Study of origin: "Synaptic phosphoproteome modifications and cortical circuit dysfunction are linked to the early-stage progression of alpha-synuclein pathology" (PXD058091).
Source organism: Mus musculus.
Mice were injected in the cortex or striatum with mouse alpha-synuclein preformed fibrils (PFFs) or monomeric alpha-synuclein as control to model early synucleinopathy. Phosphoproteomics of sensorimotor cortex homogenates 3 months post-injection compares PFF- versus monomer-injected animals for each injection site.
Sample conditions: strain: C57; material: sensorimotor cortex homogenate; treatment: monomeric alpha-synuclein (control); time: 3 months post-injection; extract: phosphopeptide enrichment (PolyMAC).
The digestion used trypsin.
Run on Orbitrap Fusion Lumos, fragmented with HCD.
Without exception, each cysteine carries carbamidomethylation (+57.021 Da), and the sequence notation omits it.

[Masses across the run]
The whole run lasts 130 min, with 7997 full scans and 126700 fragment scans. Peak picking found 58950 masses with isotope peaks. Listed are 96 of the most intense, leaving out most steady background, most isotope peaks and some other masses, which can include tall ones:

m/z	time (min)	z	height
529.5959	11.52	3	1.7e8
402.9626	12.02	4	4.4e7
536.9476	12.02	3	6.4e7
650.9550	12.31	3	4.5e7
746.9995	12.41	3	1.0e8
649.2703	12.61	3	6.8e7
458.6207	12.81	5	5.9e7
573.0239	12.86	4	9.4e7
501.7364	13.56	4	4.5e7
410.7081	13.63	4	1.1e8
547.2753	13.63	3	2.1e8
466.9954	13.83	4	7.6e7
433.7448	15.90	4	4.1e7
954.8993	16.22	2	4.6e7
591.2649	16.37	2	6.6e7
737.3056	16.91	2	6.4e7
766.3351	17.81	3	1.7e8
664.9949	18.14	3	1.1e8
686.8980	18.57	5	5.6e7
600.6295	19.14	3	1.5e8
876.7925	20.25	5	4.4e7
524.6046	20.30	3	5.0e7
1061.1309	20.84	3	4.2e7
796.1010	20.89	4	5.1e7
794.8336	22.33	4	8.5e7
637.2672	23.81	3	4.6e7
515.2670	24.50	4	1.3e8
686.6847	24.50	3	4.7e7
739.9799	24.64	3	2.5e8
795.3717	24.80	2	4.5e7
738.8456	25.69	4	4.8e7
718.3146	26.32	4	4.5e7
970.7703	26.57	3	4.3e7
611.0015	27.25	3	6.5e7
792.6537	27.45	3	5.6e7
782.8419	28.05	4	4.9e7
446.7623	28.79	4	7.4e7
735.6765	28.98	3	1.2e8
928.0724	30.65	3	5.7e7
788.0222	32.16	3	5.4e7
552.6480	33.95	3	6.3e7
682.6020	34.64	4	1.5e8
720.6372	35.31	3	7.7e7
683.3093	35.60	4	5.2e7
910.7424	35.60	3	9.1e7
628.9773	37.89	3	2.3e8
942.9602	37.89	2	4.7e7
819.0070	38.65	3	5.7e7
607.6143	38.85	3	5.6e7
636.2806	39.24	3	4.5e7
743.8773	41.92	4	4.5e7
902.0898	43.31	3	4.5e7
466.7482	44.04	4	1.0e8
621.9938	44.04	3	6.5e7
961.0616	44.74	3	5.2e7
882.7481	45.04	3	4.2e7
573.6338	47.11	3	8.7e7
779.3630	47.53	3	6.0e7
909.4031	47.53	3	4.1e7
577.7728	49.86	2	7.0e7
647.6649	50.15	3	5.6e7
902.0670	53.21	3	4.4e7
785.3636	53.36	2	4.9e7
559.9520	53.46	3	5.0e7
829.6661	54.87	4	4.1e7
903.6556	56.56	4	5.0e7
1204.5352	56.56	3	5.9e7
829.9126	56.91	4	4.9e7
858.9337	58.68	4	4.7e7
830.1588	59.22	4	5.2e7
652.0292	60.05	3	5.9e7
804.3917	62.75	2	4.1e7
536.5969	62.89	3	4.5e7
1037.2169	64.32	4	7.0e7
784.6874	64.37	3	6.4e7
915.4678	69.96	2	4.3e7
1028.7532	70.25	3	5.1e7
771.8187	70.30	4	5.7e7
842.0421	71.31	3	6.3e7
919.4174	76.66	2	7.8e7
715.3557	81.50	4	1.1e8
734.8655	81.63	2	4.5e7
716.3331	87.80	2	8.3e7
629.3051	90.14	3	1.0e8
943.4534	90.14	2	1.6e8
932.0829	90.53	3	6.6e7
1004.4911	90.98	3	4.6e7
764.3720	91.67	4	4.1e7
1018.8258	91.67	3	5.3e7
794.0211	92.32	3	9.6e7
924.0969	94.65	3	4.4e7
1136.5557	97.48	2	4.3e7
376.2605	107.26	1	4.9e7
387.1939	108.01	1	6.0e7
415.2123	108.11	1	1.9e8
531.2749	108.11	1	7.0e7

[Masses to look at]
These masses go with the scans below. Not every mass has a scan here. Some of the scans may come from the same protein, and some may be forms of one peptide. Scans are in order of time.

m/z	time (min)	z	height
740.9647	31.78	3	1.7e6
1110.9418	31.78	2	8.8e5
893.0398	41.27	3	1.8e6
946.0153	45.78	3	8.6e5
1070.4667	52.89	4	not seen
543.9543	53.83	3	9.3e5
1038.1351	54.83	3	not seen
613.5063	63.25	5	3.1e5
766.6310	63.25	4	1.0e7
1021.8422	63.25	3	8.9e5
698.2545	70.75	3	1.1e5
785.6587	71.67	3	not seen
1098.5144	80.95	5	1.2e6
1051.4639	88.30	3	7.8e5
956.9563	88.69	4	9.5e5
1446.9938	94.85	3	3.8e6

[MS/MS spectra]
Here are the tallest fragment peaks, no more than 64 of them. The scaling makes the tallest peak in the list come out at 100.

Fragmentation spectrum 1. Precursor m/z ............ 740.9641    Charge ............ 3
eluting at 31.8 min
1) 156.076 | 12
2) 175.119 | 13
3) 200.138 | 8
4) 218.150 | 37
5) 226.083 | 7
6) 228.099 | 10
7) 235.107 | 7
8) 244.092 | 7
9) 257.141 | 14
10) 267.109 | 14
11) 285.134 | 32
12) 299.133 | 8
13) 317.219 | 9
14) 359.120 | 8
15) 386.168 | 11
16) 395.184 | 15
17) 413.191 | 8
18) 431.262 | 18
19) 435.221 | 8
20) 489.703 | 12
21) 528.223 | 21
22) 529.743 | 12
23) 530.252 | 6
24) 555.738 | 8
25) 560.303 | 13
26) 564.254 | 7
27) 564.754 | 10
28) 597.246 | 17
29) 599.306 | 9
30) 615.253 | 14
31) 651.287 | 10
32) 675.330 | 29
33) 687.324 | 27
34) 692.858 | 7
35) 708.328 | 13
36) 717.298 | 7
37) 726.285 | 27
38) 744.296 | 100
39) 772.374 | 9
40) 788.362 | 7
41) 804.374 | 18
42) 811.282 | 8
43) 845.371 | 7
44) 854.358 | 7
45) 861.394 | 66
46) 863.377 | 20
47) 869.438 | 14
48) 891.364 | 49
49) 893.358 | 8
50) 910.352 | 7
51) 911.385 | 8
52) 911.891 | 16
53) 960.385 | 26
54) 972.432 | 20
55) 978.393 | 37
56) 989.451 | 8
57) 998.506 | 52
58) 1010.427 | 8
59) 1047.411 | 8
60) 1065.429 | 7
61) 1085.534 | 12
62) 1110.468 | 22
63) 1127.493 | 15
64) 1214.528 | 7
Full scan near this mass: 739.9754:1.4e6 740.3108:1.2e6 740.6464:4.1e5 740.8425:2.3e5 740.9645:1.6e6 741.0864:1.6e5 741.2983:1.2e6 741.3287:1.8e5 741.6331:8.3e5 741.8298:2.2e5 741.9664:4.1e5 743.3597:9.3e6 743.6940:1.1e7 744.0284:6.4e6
Putative peptide: HFQDSEFSSS[Phospho]QGEDENVAK (confidence 0.98)
Fragment assignments:
ion	m/z
b6	744.296
y8	861.394
b7	891.364
b8	978.393
y2	218.150
b2	285.134
y6	675.330
b6-H2O	726.285
b8-H2O	960.385
b4	528.223
y9-NH3	972.432
y4	431.262
y7	804.374
b5-H2O	597.246
b3-H2O	395.184
b5	615.253
a2	257.141
y5	560.303
b8++	489.703
y10-H3PO4++	529.743
y3	317.219
DEN internal	359.120
b9-H2O	1047.411
y9	989.451
b3	413.191
y2-H2O	200.138
FS internal	235.107
b9	1065.429
QD internal	244.092

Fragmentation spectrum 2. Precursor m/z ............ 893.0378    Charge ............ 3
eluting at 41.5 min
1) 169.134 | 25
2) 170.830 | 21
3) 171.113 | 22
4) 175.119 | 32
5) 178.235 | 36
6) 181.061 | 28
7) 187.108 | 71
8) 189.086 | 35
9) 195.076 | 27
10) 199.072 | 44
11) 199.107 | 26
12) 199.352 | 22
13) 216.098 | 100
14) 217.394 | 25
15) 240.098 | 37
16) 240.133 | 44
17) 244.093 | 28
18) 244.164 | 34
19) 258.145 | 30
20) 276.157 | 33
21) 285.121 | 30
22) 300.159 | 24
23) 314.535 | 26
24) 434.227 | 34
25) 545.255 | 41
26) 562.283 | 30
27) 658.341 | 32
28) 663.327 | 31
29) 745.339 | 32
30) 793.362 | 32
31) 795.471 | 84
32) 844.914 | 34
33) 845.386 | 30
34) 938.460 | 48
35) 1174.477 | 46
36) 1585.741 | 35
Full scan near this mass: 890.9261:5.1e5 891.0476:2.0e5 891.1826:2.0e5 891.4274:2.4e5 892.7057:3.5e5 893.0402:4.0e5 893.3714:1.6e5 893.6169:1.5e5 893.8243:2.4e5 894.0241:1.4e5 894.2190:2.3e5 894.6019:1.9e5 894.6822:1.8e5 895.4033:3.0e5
Putative peptide: SQSEEQS[Phospho]EASSEHLEQFTQSAEK selected as M+1 (confidence 0.25); SQSEEQSEASS[Phospho]EHLEQFTQSAEK selected as M+1 (confidence 0.20); SQSEEQSEAS[Phospho]SEHLEQFTQSAEK selected as M+1 (confidence 0.20); SQS[Phospho]EEQSEASSEHLEQFTQSAEK selected as M+1 (confidence 0.20)
Fragment assignments (top candidate):
ion	m/z
b2	216.098
y8	938.460
b2-NH3	199.072
y5-NH3	545.255
y4	434.227
y2	276.157
y7-NH3	793.362
y6	663.327
b3-H2O	285.121
y5	562.283
y2-H2O	258.145

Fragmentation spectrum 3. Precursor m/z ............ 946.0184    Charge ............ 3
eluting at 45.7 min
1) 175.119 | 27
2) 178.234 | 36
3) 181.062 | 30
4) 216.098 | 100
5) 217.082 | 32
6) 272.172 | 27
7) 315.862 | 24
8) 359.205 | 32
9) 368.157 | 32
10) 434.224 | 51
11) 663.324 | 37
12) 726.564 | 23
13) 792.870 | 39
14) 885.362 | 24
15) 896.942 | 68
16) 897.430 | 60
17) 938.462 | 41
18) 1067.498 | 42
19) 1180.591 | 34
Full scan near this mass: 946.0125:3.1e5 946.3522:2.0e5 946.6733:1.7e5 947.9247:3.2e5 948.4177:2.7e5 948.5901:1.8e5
Putative peptide: SQS[Phospho]EEQS[Phospho]EAS[Phospho]SEHLEQFTQSAEK (confidence 0.25); SQS[Phospho]EEQS[Phospho]EASS[Phospho]EHLEQFTQSAEK (confidence 0.20); SQS[Phospho]EEQSEAS[Phospho]S[Phospho]EHLEQFTQSAEK (confidence 0.20); SQSEEQS[Phospho]EAS[Phospho]S[Phospho]EHLEQFTQSAEK (confidence 0.15)
Fragment assignments (top candidate):
ion	m/z
b2	216.098
y4	434.224
y9	1067.498
y8	938.462
y6	663.324
y10	1180.591
SE internal	217.082

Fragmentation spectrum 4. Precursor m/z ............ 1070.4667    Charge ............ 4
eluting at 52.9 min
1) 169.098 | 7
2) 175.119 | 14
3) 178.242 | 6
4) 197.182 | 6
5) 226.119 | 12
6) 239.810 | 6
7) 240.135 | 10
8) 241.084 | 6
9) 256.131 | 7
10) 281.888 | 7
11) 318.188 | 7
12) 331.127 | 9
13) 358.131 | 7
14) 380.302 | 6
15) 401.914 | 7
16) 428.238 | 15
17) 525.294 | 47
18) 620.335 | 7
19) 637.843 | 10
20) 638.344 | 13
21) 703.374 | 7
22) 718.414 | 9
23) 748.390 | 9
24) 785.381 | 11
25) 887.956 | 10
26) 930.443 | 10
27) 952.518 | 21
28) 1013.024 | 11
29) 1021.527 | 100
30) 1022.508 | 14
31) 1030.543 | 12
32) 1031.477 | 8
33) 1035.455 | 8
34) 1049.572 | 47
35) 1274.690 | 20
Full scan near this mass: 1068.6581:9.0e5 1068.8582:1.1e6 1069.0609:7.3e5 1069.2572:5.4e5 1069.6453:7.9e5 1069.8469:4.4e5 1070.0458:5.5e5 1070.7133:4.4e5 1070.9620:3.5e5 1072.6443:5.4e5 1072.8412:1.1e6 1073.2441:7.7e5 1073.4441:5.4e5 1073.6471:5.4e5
Putative peptide: GSGEKPASAPVDDTES[Phospho]LHS[Phospho]QGEEEFEMPQPPHGHVLHR (confidence 0.25); GSGEKPASAPVDDT[Phospho]ESLHS[Phospho]QGEEEFEMPQPPHGHVLHR (confidence 0.10); GSGEKPASAPVDDT[Phospho]ES[Phospho]LHSQGEEEFEMPQPPHGHVLHR (confidence 0.10)
Fragment assignments (top candidate):
ion	m/z
y9++	525.294
y9	1049.572
y8	952.518
y11	1274.690
y7++	428.238
y1	175.119
y11++ M+1	638.344
PQ internal	226.119
b9	785.381
y11++	637.843
y6	718.414
b4	331.127
PAS internal	256.131
y12++	703.374
PA internal	169.098

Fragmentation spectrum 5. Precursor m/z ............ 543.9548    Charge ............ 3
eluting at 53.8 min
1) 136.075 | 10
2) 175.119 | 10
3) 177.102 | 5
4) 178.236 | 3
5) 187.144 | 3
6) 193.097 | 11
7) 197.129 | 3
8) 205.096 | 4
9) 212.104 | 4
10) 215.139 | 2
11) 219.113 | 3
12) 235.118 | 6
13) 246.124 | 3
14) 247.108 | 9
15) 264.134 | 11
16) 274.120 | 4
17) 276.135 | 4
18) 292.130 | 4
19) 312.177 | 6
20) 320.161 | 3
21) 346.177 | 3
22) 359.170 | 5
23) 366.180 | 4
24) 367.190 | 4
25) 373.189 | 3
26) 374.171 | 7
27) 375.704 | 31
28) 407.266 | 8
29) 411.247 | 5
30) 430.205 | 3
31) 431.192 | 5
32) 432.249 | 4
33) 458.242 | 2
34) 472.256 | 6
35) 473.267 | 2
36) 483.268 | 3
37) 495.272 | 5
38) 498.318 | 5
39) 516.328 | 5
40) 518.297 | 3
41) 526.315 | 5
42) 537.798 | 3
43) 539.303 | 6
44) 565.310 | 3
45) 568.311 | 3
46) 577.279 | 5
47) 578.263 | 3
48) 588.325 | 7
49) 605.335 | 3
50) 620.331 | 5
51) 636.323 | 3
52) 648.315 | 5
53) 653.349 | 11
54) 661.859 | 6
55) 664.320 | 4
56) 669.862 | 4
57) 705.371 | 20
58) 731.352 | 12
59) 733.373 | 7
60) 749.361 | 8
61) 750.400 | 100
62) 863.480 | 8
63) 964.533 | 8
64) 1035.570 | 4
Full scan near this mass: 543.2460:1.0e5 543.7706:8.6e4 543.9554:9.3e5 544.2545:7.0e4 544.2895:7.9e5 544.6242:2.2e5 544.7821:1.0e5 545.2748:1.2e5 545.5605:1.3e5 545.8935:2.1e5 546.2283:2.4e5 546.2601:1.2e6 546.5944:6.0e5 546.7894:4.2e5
Putative peptide: QYVGFATLPNQVHR (confidence 0.99)
Fragment assignments:
ion	m/z
y6	750.400
y6++	375.704
a2	264.134
y5	653.349
y1	175.119
Imm-Y	136.075
b7-H2O	749.361
y7	863.480
y8	964.533
y6-NH3	733.373
b3-NH3	374.171
y2	312.177
y4	539.303
b5-H2O	577.279
b6-H2O	648.315
y3	411.247
GF-CO internal	177.102
y11++	620.331
b4-NH3	431.192
GFA internal	276.135
y9	1035.570
b2-H2O	274.120
b2	292.130
y7++	432.249
GF internal	205.096
y6-NH3++	367.190
y12++	669.862
PN internal	212.104
TL-CO internal	187.144
b5-NH3	578.263
y9++	518.297
b3-H2O	373.189
YVG internal	320.161
FA internal	219.113
y5-NH3	636.323
b4-H2O	430.205
TL-H2O internal	197.129
TL internal	215.139

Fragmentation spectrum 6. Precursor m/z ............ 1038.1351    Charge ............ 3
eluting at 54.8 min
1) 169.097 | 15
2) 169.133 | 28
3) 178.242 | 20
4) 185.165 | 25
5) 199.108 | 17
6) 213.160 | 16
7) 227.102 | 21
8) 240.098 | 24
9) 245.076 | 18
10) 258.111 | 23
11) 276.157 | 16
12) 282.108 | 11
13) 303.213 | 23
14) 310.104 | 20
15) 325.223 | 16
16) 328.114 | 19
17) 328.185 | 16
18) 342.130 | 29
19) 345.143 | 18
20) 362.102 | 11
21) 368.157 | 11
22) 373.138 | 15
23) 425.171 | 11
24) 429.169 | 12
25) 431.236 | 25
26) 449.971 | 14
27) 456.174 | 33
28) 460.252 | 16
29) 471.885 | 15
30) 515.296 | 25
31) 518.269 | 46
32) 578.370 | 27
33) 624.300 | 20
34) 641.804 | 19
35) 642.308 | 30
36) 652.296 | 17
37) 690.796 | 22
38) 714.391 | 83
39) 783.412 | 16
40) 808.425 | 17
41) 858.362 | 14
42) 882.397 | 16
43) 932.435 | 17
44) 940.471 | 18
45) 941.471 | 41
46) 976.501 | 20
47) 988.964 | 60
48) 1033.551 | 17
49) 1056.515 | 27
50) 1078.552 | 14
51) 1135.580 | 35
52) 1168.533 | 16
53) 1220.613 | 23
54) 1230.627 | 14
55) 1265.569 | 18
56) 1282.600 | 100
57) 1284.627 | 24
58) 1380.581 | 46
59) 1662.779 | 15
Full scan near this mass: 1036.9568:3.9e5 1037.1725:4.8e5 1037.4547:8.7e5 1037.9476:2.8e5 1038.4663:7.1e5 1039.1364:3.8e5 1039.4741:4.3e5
Putative peptide: [Gln->pyro-Glu]-QSEQPVKPVGPVMDDAAPEDSAS[Phospho]PVSQQR (confidence 0.90)
Fragment assignments:
ion	m/z
y12-H3PO4	1282.600
y6	714.391
y12	1380.581
y4	518.269
y9-H3PO4	941.471
b4	456.174
y12-H3PO4++ M+1	642.308
PED internal	342.130
y10-H3PO4	1056.515
PVKPVG internal	578.370
y3	431.236
DAA internal	258.111
y12++	690.796
a6	624.300
b3-H2O	310.104
b9	976.501
y12-H3PO4++	641.804
b3	328.114
SEQ internal	345.143
b6	652.296
y7-H3PO4	783.412
PVK internal	325.223
DDAA internal	373.138
MDD internal	362.102

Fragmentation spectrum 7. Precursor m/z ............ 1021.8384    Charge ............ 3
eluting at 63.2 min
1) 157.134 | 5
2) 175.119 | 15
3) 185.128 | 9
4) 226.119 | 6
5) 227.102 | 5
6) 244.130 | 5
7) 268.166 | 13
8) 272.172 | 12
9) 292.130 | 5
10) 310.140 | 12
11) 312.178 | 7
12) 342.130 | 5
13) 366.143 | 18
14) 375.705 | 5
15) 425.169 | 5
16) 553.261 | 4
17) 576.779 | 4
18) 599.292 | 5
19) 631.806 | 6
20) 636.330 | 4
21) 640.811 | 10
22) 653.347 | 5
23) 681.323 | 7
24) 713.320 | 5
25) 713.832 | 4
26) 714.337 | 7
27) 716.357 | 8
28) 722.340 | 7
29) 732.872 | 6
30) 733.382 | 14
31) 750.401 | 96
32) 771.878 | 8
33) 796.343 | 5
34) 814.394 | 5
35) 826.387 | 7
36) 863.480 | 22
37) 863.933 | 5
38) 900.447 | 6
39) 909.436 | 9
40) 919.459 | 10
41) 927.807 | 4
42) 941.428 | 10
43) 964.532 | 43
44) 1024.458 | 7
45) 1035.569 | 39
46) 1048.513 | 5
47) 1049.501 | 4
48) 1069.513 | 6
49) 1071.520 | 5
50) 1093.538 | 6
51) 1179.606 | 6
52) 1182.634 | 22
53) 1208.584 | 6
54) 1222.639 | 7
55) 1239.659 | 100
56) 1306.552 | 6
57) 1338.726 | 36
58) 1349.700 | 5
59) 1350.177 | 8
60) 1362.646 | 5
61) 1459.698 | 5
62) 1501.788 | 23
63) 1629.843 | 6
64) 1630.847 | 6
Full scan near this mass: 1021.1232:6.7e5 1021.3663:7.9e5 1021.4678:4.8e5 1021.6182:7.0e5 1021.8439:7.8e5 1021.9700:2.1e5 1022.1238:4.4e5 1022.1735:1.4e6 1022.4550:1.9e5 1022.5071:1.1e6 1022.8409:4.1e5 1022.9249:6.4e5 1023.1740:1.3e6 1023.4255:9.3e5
Compared with scan 5, the neutral mass is about 1433.65 Da heavier. Recurring here: scan 5's y1, y2, y5, y6, y6++, y7, y8 and y9.
Putative peptide: LAT[Phospho]PEDKQDIDKQYVGFATLPNQVHR (confidence 0.99)
Fragment assignments:
ion	m/z
y11	1239.659
y6	750.401
y8	964.532
y9	1035.569
y12	1338.726
y13	1501.788
y7	863.480
y10	1182.634
b3	366.143
y1	175.119
b3-H3PO4	268.166
b16++	941.428
b2	185.128
y11-NH3	1222.639
y2	312.178
y14 M+1	1630.847
b13-H3PO4++	732.872
y14	1629.843
b11	1306.552
b11-H3PO4	1208.584
PED internal	342.130
DK internal	244.130
y6++	375.705
QY internal	292.130
a2	157.134
b14-H3PO4++	814.394
PE internal	227.102
b15-H3PO4++	863.933
y5	653.347

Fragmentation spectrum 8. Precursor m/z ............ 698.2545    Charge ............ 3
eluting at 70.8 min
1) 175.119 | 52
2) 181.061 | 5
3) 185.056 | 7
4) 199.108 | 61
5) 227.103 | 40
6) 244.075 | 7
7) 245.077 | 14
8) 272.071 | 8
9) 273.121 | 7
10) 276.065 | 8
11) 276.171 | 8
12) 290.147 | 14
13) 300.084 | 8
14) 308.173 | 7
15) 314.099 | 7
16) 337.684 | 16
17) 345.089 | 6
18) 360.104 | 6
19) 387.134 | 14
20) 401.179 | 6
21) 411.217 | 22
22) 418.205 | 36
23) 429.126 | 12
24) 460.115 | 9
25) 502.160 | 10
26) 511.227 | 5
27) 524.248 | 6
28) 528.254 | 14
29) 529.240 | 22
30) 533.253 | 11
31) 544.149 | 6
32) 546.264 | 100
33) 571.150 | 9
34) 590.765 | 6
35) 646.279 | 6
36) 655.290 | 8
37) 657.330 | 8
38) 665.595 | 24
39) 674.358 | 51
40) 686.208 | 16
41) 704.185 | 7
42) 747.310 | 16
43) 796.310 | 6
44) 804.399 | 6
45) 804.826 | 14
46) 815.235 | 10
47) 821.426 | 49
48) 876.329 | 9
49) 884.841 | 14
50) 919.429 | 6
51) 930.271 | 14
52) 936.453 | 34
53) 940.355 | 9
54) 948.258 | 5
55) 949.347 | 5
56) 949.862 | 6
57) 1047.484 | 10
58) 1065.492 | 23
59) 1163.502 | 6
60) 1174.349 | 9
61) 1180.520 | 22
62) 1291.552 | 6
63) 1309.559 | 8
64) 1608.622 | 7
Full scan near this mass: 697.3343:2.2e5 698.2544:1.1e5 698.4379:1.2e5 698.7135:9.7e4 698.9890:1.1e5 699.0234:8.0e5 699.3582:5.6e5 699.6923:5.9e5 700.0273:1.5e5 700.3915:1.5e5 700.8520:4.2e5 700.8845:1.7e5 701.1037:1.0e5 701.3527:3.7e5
Putative peptide: PECDS[Phospho]DEDEDFKQQDR (confidence 0.99)
Fragment assignments:
ion	m/z
y4	546.264
a2	199.108
y1	175.119
y5	674.358
y6	821.426
b2	227.103
y3	418.205
y7	936.453
precursor-H3PO4+++	665.595
y8	1065.492
y6++	411.217
y9	1180.520
y4-NH3	529.240
y12-H3PO4++	747.310
b6-H3PO4	686.208
y5++	337.684
y13-H3PO4++	804.826
DE internal	245.077
y2	290.147
b3	387.134
b8-H3PO4	930.271
y4-H2O	528.254
y14-H3PO4++	884.841
y8++	533.253
b4	502.160
y8-H2O	1047.484
b10-H3PO4	1174.349
FK internal	276.171
y10	1309.559
CD internal	276.065
y5-NH3	657.330
y10++	655.290
y2-NH3	273.121
y8-H2O++	524.248
y3-NH3	401.179
y9-NH3	1163.502
y9++	590.765
y6-NH3	804.399
y7-NH3	919.429
y10-H2O	1291.552
DED internal	360.104
y10-H2O++	646.279

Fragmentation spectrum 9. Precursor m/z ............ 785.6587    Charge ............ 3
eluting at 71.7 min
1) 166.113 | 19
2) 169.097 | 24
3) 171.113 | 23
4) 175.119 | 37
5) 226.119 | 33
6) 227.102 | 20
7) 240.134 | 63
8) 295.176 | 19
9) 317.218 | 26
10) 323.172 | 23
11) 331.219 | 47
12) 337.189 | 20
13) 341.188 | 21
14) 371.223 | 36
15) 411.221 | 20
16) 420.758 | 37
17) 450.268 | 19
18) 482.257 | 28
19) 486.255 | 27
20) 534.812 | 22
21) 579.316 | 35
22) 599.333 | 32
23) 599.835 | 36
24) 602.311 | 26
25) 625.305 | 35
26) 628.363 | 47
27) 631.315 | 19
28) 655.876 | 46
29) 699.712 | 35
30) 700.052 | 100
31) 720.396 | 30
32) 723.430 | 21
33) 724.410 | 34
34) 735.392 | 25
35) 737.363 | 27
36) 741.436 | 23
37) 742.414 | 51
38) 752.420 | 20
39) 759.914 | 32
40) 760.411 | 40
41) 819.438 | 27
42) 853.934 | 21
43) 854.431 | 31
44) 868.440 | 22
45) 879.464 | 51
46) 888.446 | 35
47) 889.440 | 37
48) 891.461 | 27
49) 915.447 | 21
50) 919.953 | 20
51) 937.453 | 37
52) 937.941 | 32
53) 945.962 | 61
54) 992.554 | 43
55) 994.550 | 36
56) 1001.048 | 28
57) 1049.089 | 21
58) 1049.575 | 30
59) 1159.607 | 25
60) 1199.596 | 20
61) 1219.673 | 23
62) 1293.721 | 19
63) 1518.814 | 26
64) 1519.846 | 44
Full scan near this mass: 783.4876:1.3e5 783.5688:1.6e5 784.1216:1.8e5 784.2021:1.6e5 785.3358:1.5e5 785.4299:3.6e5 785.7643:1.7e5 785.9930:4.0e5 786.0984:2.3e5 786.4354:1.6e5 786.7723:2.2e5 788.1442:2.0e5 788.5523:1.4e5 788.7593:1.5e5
Putative peptide: AVDS[Phospho]S[Phospho]S[Phospho]EEIEVEVPVVDRR (confidence 0.95)
Fragment assignments:
ion	m/z
y2	331.219
y11++	655.876
y1	175.119
y7++	420.758
y6++	371.223
y10++ M+1	599.835
y6-NH3	724.410
y10++	599.333
y12++	720.396
y6	741.436
b2	171.113
y9++	534.812
y6-H2O	723.430
PVVD internal	411.221
y11-NH3	1293.721
y2++	166.113

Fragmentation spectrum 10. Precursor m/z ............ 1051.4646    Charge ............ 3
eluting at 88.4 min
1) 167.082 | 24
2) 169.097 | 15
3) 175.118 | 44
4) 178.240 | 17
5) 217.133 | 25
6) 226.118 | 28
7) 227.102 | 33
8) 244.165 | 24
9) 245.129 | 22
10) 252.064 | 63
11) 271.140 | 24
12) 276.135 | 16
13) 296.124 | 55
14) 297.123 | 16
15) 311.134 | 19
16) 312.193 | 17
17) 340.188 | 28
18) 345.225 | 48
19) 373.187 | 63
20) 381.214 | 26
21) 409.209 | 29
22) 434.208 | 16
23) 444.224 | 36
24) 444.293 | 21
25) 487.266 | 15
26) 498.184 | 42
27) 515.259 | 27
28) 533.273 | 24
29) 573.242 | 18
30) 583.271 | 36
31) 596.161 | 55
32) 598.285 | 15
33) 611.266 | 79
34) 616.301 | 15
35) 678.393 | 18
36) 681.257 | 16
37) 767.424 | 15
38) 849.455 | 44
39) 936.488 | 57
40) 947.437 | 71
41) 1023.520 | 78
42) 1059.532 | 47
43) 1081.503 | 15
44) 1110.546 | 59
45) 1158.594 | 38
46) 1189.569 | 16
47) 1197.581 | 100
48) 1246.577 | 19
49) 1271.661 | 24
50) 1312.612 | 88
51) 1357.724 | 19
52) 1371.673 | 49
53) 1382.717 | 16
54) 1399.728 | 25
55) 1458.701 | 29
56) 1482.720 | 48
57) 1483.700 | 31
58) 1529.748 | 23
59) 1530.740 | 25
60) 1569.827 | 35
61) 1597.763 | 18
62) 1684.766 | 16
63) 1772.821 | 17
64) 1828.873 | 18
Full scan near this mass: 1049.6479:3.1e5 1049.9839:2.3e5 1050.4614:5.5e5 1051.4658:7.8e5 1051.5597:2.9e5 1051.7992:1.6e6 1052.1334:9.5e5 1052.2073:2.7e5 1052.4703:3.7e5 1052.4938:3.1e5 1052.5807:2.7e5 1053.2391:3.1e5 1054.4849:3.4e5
Putative peptide: SDS[Phospho]PEIPFQAATGSSDGLDSSSSGNSFVGLR (confidence 0.85); S[Phospho]DSPEIPFQAATGSSDGLDSSSSGNSFVGLR (confidence 0.15)
Fragment assignments (top candidate):
ion	m/z
y12	1197.581
y13	1312.612
b6-H3PO4	611.266
y10	1023.520
PFQ internal	373.187
y11	1110.546
y9	936.488
b5	596.161
y15	1482.720
y3	345.225
y1	175.118
y8	849.455
b5-H3PO4	498.184
PFQA internal	444.224
PEI internal	340.188
PFQAA internal	515.259
QAA internal	271.140
y4	444.293
y16	1597.763
y6	678.393
y17	1684.766

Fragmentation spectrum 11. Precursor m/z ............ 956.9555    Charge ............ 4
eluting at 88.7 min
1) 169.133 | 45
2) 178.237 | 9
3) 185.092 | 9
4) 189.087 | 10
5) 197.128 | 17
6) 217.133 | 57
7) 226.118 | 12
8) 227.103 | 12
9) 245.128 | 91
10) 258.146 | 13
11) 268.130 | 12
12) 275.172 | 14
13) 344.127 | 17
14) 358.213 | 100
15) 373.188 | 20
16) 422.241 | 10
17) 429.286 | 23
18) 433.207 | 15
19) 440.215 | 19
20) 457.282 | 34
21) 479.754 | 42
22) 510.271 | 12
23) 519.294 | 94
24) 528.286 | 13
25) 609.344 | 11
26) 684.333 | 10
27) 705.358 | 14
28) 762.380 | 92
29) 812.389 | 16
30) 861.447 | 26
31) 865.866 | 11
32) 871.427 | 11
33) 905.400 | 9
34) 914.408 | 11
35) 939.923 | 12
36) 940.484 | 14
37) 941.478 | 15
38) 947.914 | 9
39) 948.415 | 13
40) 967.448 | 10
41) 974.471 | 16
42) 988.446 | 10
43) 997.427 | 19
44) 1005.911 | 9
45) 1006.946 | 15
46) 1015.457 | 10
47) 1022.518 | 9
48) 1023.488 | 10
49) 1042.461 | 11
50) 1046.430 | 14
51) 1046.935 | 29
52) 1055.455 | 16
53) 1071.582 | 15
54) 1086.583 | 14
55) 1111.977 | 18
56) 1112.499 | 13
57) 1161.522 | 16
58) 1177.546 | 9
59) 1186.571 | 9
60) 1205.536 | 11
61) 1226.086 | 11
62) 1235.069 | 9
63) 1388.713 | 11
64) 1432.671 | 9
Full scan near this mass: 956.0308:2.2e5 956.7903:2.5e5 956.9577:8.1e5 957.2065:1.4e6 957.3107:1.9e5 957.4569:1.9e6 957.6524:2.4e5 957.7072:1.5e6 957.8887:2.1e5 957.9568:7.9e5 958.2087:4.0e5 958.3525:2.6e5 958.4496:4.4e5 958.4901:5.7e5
Putative peptide: STPFIVPSS[Phospho]PTEQGGRKDEPMDMSVIPVGGEPFQK (confidence 0.55); STPFIVPS[Phospho]SPTEQGGRKDEPMDMSVIPVGGEPFQK (confidence 0.25); STPFIVPSSPT[Phospho]EQGGRKDEPMDMSVIPVGGEPFQK (confidence 0.05)
Fragment assignments (top candidate):
ion	m/z
PFI internal	358.213
y4	519.294
y7	762.380
y9++	479.754
PFIV internal	457.282
y8	861.447
PFQ internal	373.188
PVGGE internal	440.215
PMD internal	344.127
b21++	1161.522
b4	433.207
y10	1071.582
y9-NH3	941.478
y2	275.172
y6	705.358
y9-H2O	940.484
b5-H2O	528.286
a3	258.146
b3-H2O	268.130
y13	1388.713
b2	189.087
y3	422.241

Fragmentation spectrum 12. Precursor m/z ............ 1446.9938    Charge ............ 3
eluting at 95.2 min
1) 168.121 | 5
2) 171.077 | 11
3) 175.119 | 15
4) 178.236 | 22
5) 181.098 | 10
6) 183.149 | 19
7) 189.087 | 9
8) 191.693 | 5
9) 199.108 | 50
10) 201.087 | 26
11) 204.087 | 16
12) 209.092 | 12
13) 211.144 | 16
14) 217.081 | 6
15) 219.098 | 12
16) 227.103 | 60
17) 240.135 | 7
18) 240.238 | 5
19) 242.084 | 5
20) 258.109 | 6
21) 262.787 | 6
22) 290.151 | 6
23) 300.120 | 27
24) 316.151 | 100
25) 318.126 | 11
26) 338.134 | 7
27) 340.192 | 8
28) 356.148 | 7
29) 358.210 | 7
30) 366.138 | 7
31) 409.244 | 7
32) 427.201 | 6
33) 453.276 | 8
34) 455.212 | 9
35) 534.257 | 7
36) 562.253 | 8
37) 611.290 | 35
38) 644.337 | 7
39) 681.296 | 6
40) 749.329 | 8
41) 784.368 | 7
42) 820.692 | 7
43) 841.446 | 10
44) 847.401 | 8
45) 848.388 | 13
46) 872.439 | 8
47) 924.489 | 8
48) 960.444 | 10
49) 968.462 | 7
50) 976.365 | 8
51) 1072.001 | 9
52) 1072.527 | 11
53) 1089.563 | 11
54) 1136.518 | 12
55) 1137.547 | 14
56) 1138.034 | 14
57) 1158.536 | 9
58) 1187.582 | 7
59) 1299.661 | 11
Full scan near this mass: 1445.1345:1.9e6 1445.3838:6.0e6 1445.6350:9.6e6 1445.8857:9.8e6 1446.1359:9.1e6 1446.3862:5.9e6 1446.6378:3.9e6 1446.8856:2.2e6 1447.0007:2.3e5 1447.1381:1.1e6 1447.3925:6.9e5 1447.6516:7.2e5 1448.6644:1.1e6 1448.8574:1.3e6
Putative peptide: TSEFPTPLFSGPLEPVACGSVISEGSPLTEQEESS[Phospho]PSHDR selected as M+1 (confidence 0.35); TSEFPTPLFSGPLEPVACGSVISEGSPLTEQEES[Phospho]SPSHDR selected as M+1 (confidence 0.10)
Fragment assignments (top candidate):
ion	m/z
y5	611.290
b3-H2O	300.120
y1	175.119
b2-H2O	171.077
b3	318.126
b2	189.087
b5	562.253
y8-H2O	976.365
a5	534.257
y3	427.201
y2	290.151

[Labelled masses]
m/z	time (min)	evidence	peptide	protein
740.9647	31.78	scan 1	HFQDSEFSSS[Phospho]QGEDENVAK	Fam169a
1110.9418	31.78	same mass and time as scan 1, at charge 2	HFQDSEFSSS[Phospho]QGEDENVAK	Fam169a
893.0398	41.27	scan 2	SQSEEQS[Phospho]EASSEHLEQFTQSAEK selected as M+1 (site uncertain)	Fam169a
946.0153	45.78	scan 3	SQS[Phospho]EEQS[Phospho]EAS[Phospho]SEHLEQFTQSAEK (only a guess)	Fam169a, if the peptide is right
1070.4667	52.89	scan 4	GSGEKPASAPVDDTES[Phospho]LHS[Phospho]QGEEEFEMPQPPHGHVLHR (only a guess)	Tp53bp1, if the peptide is right
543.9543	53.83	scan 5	QYVGFATLPNQVHR	Septin5
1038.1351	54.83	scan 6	[Gln->pyro-Glu]-QSEQPVKPVGPVMDDAAPEDSAS[Phospho]PVSQQR	Tp53bp1
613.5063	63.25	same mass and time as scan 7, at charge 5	LAT[Phospho]PEDKQDIDKQYVGFATLPNQVHR	Septin5
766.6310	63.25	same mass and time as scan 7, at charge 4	LAT[Phospho]PEDKQDIDKQYVGFATLPNQVHR	Septin5
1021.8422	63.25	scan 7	LAT[Phospho]PEDKQDIDKQYVGFATLPNQVHR	Septin5
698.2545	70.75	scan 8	PECDS[Phospho]DEDEDFKQQDR	Septin5
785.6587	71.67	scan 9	AVDS[Phospho]S[Phospho]S[Phospho]EEIEVEVPVVDRR	Fam169a
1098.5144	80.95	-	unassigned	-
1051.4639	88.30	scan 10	SDS[Phospho]PEIPFQAATGSSDGLDSSSSGNSFVGLR (site uncertain)	Tp53bp1
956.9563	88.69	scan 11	STPFIVPSS[Phospho]PTEQGGRKDEPMDMSVIPVGGEPFQK (site uncertain)	Tp53bp1
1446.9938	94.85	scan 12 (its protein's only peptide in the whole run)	TSEFPTPLFSGPLEPVACGSVISEGSPLTEQEESS[Phospho]PSHDR selected as M+1 (only a guess)	Srpk2, if the peptide is right (rests on one peptide)

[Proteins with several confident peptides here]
- Scans 1, 2 and 9: 3 peptides of Soluble lamin-associated protein of 75 kDa (Fam169a, Q5XG69). These scans cover residues 339-357 and 604-645 of its 665 residues. Scan 3 may belong here too.
- Scans 5, 7 and 8: 3 peptides of Septin-5 (Septin5, Q9Z2Q6). These scans cover residues 11-36 and 221-236 of its 369 residues.
- Scans 6, 10 and 11: 3 peptides of TP53-binding protein 1 (Tp53bp1, P70399). These scans cover residues 374-408, 1074-1102 and 1457-1487 of its 1969 residues. Scan 4 may belong here too.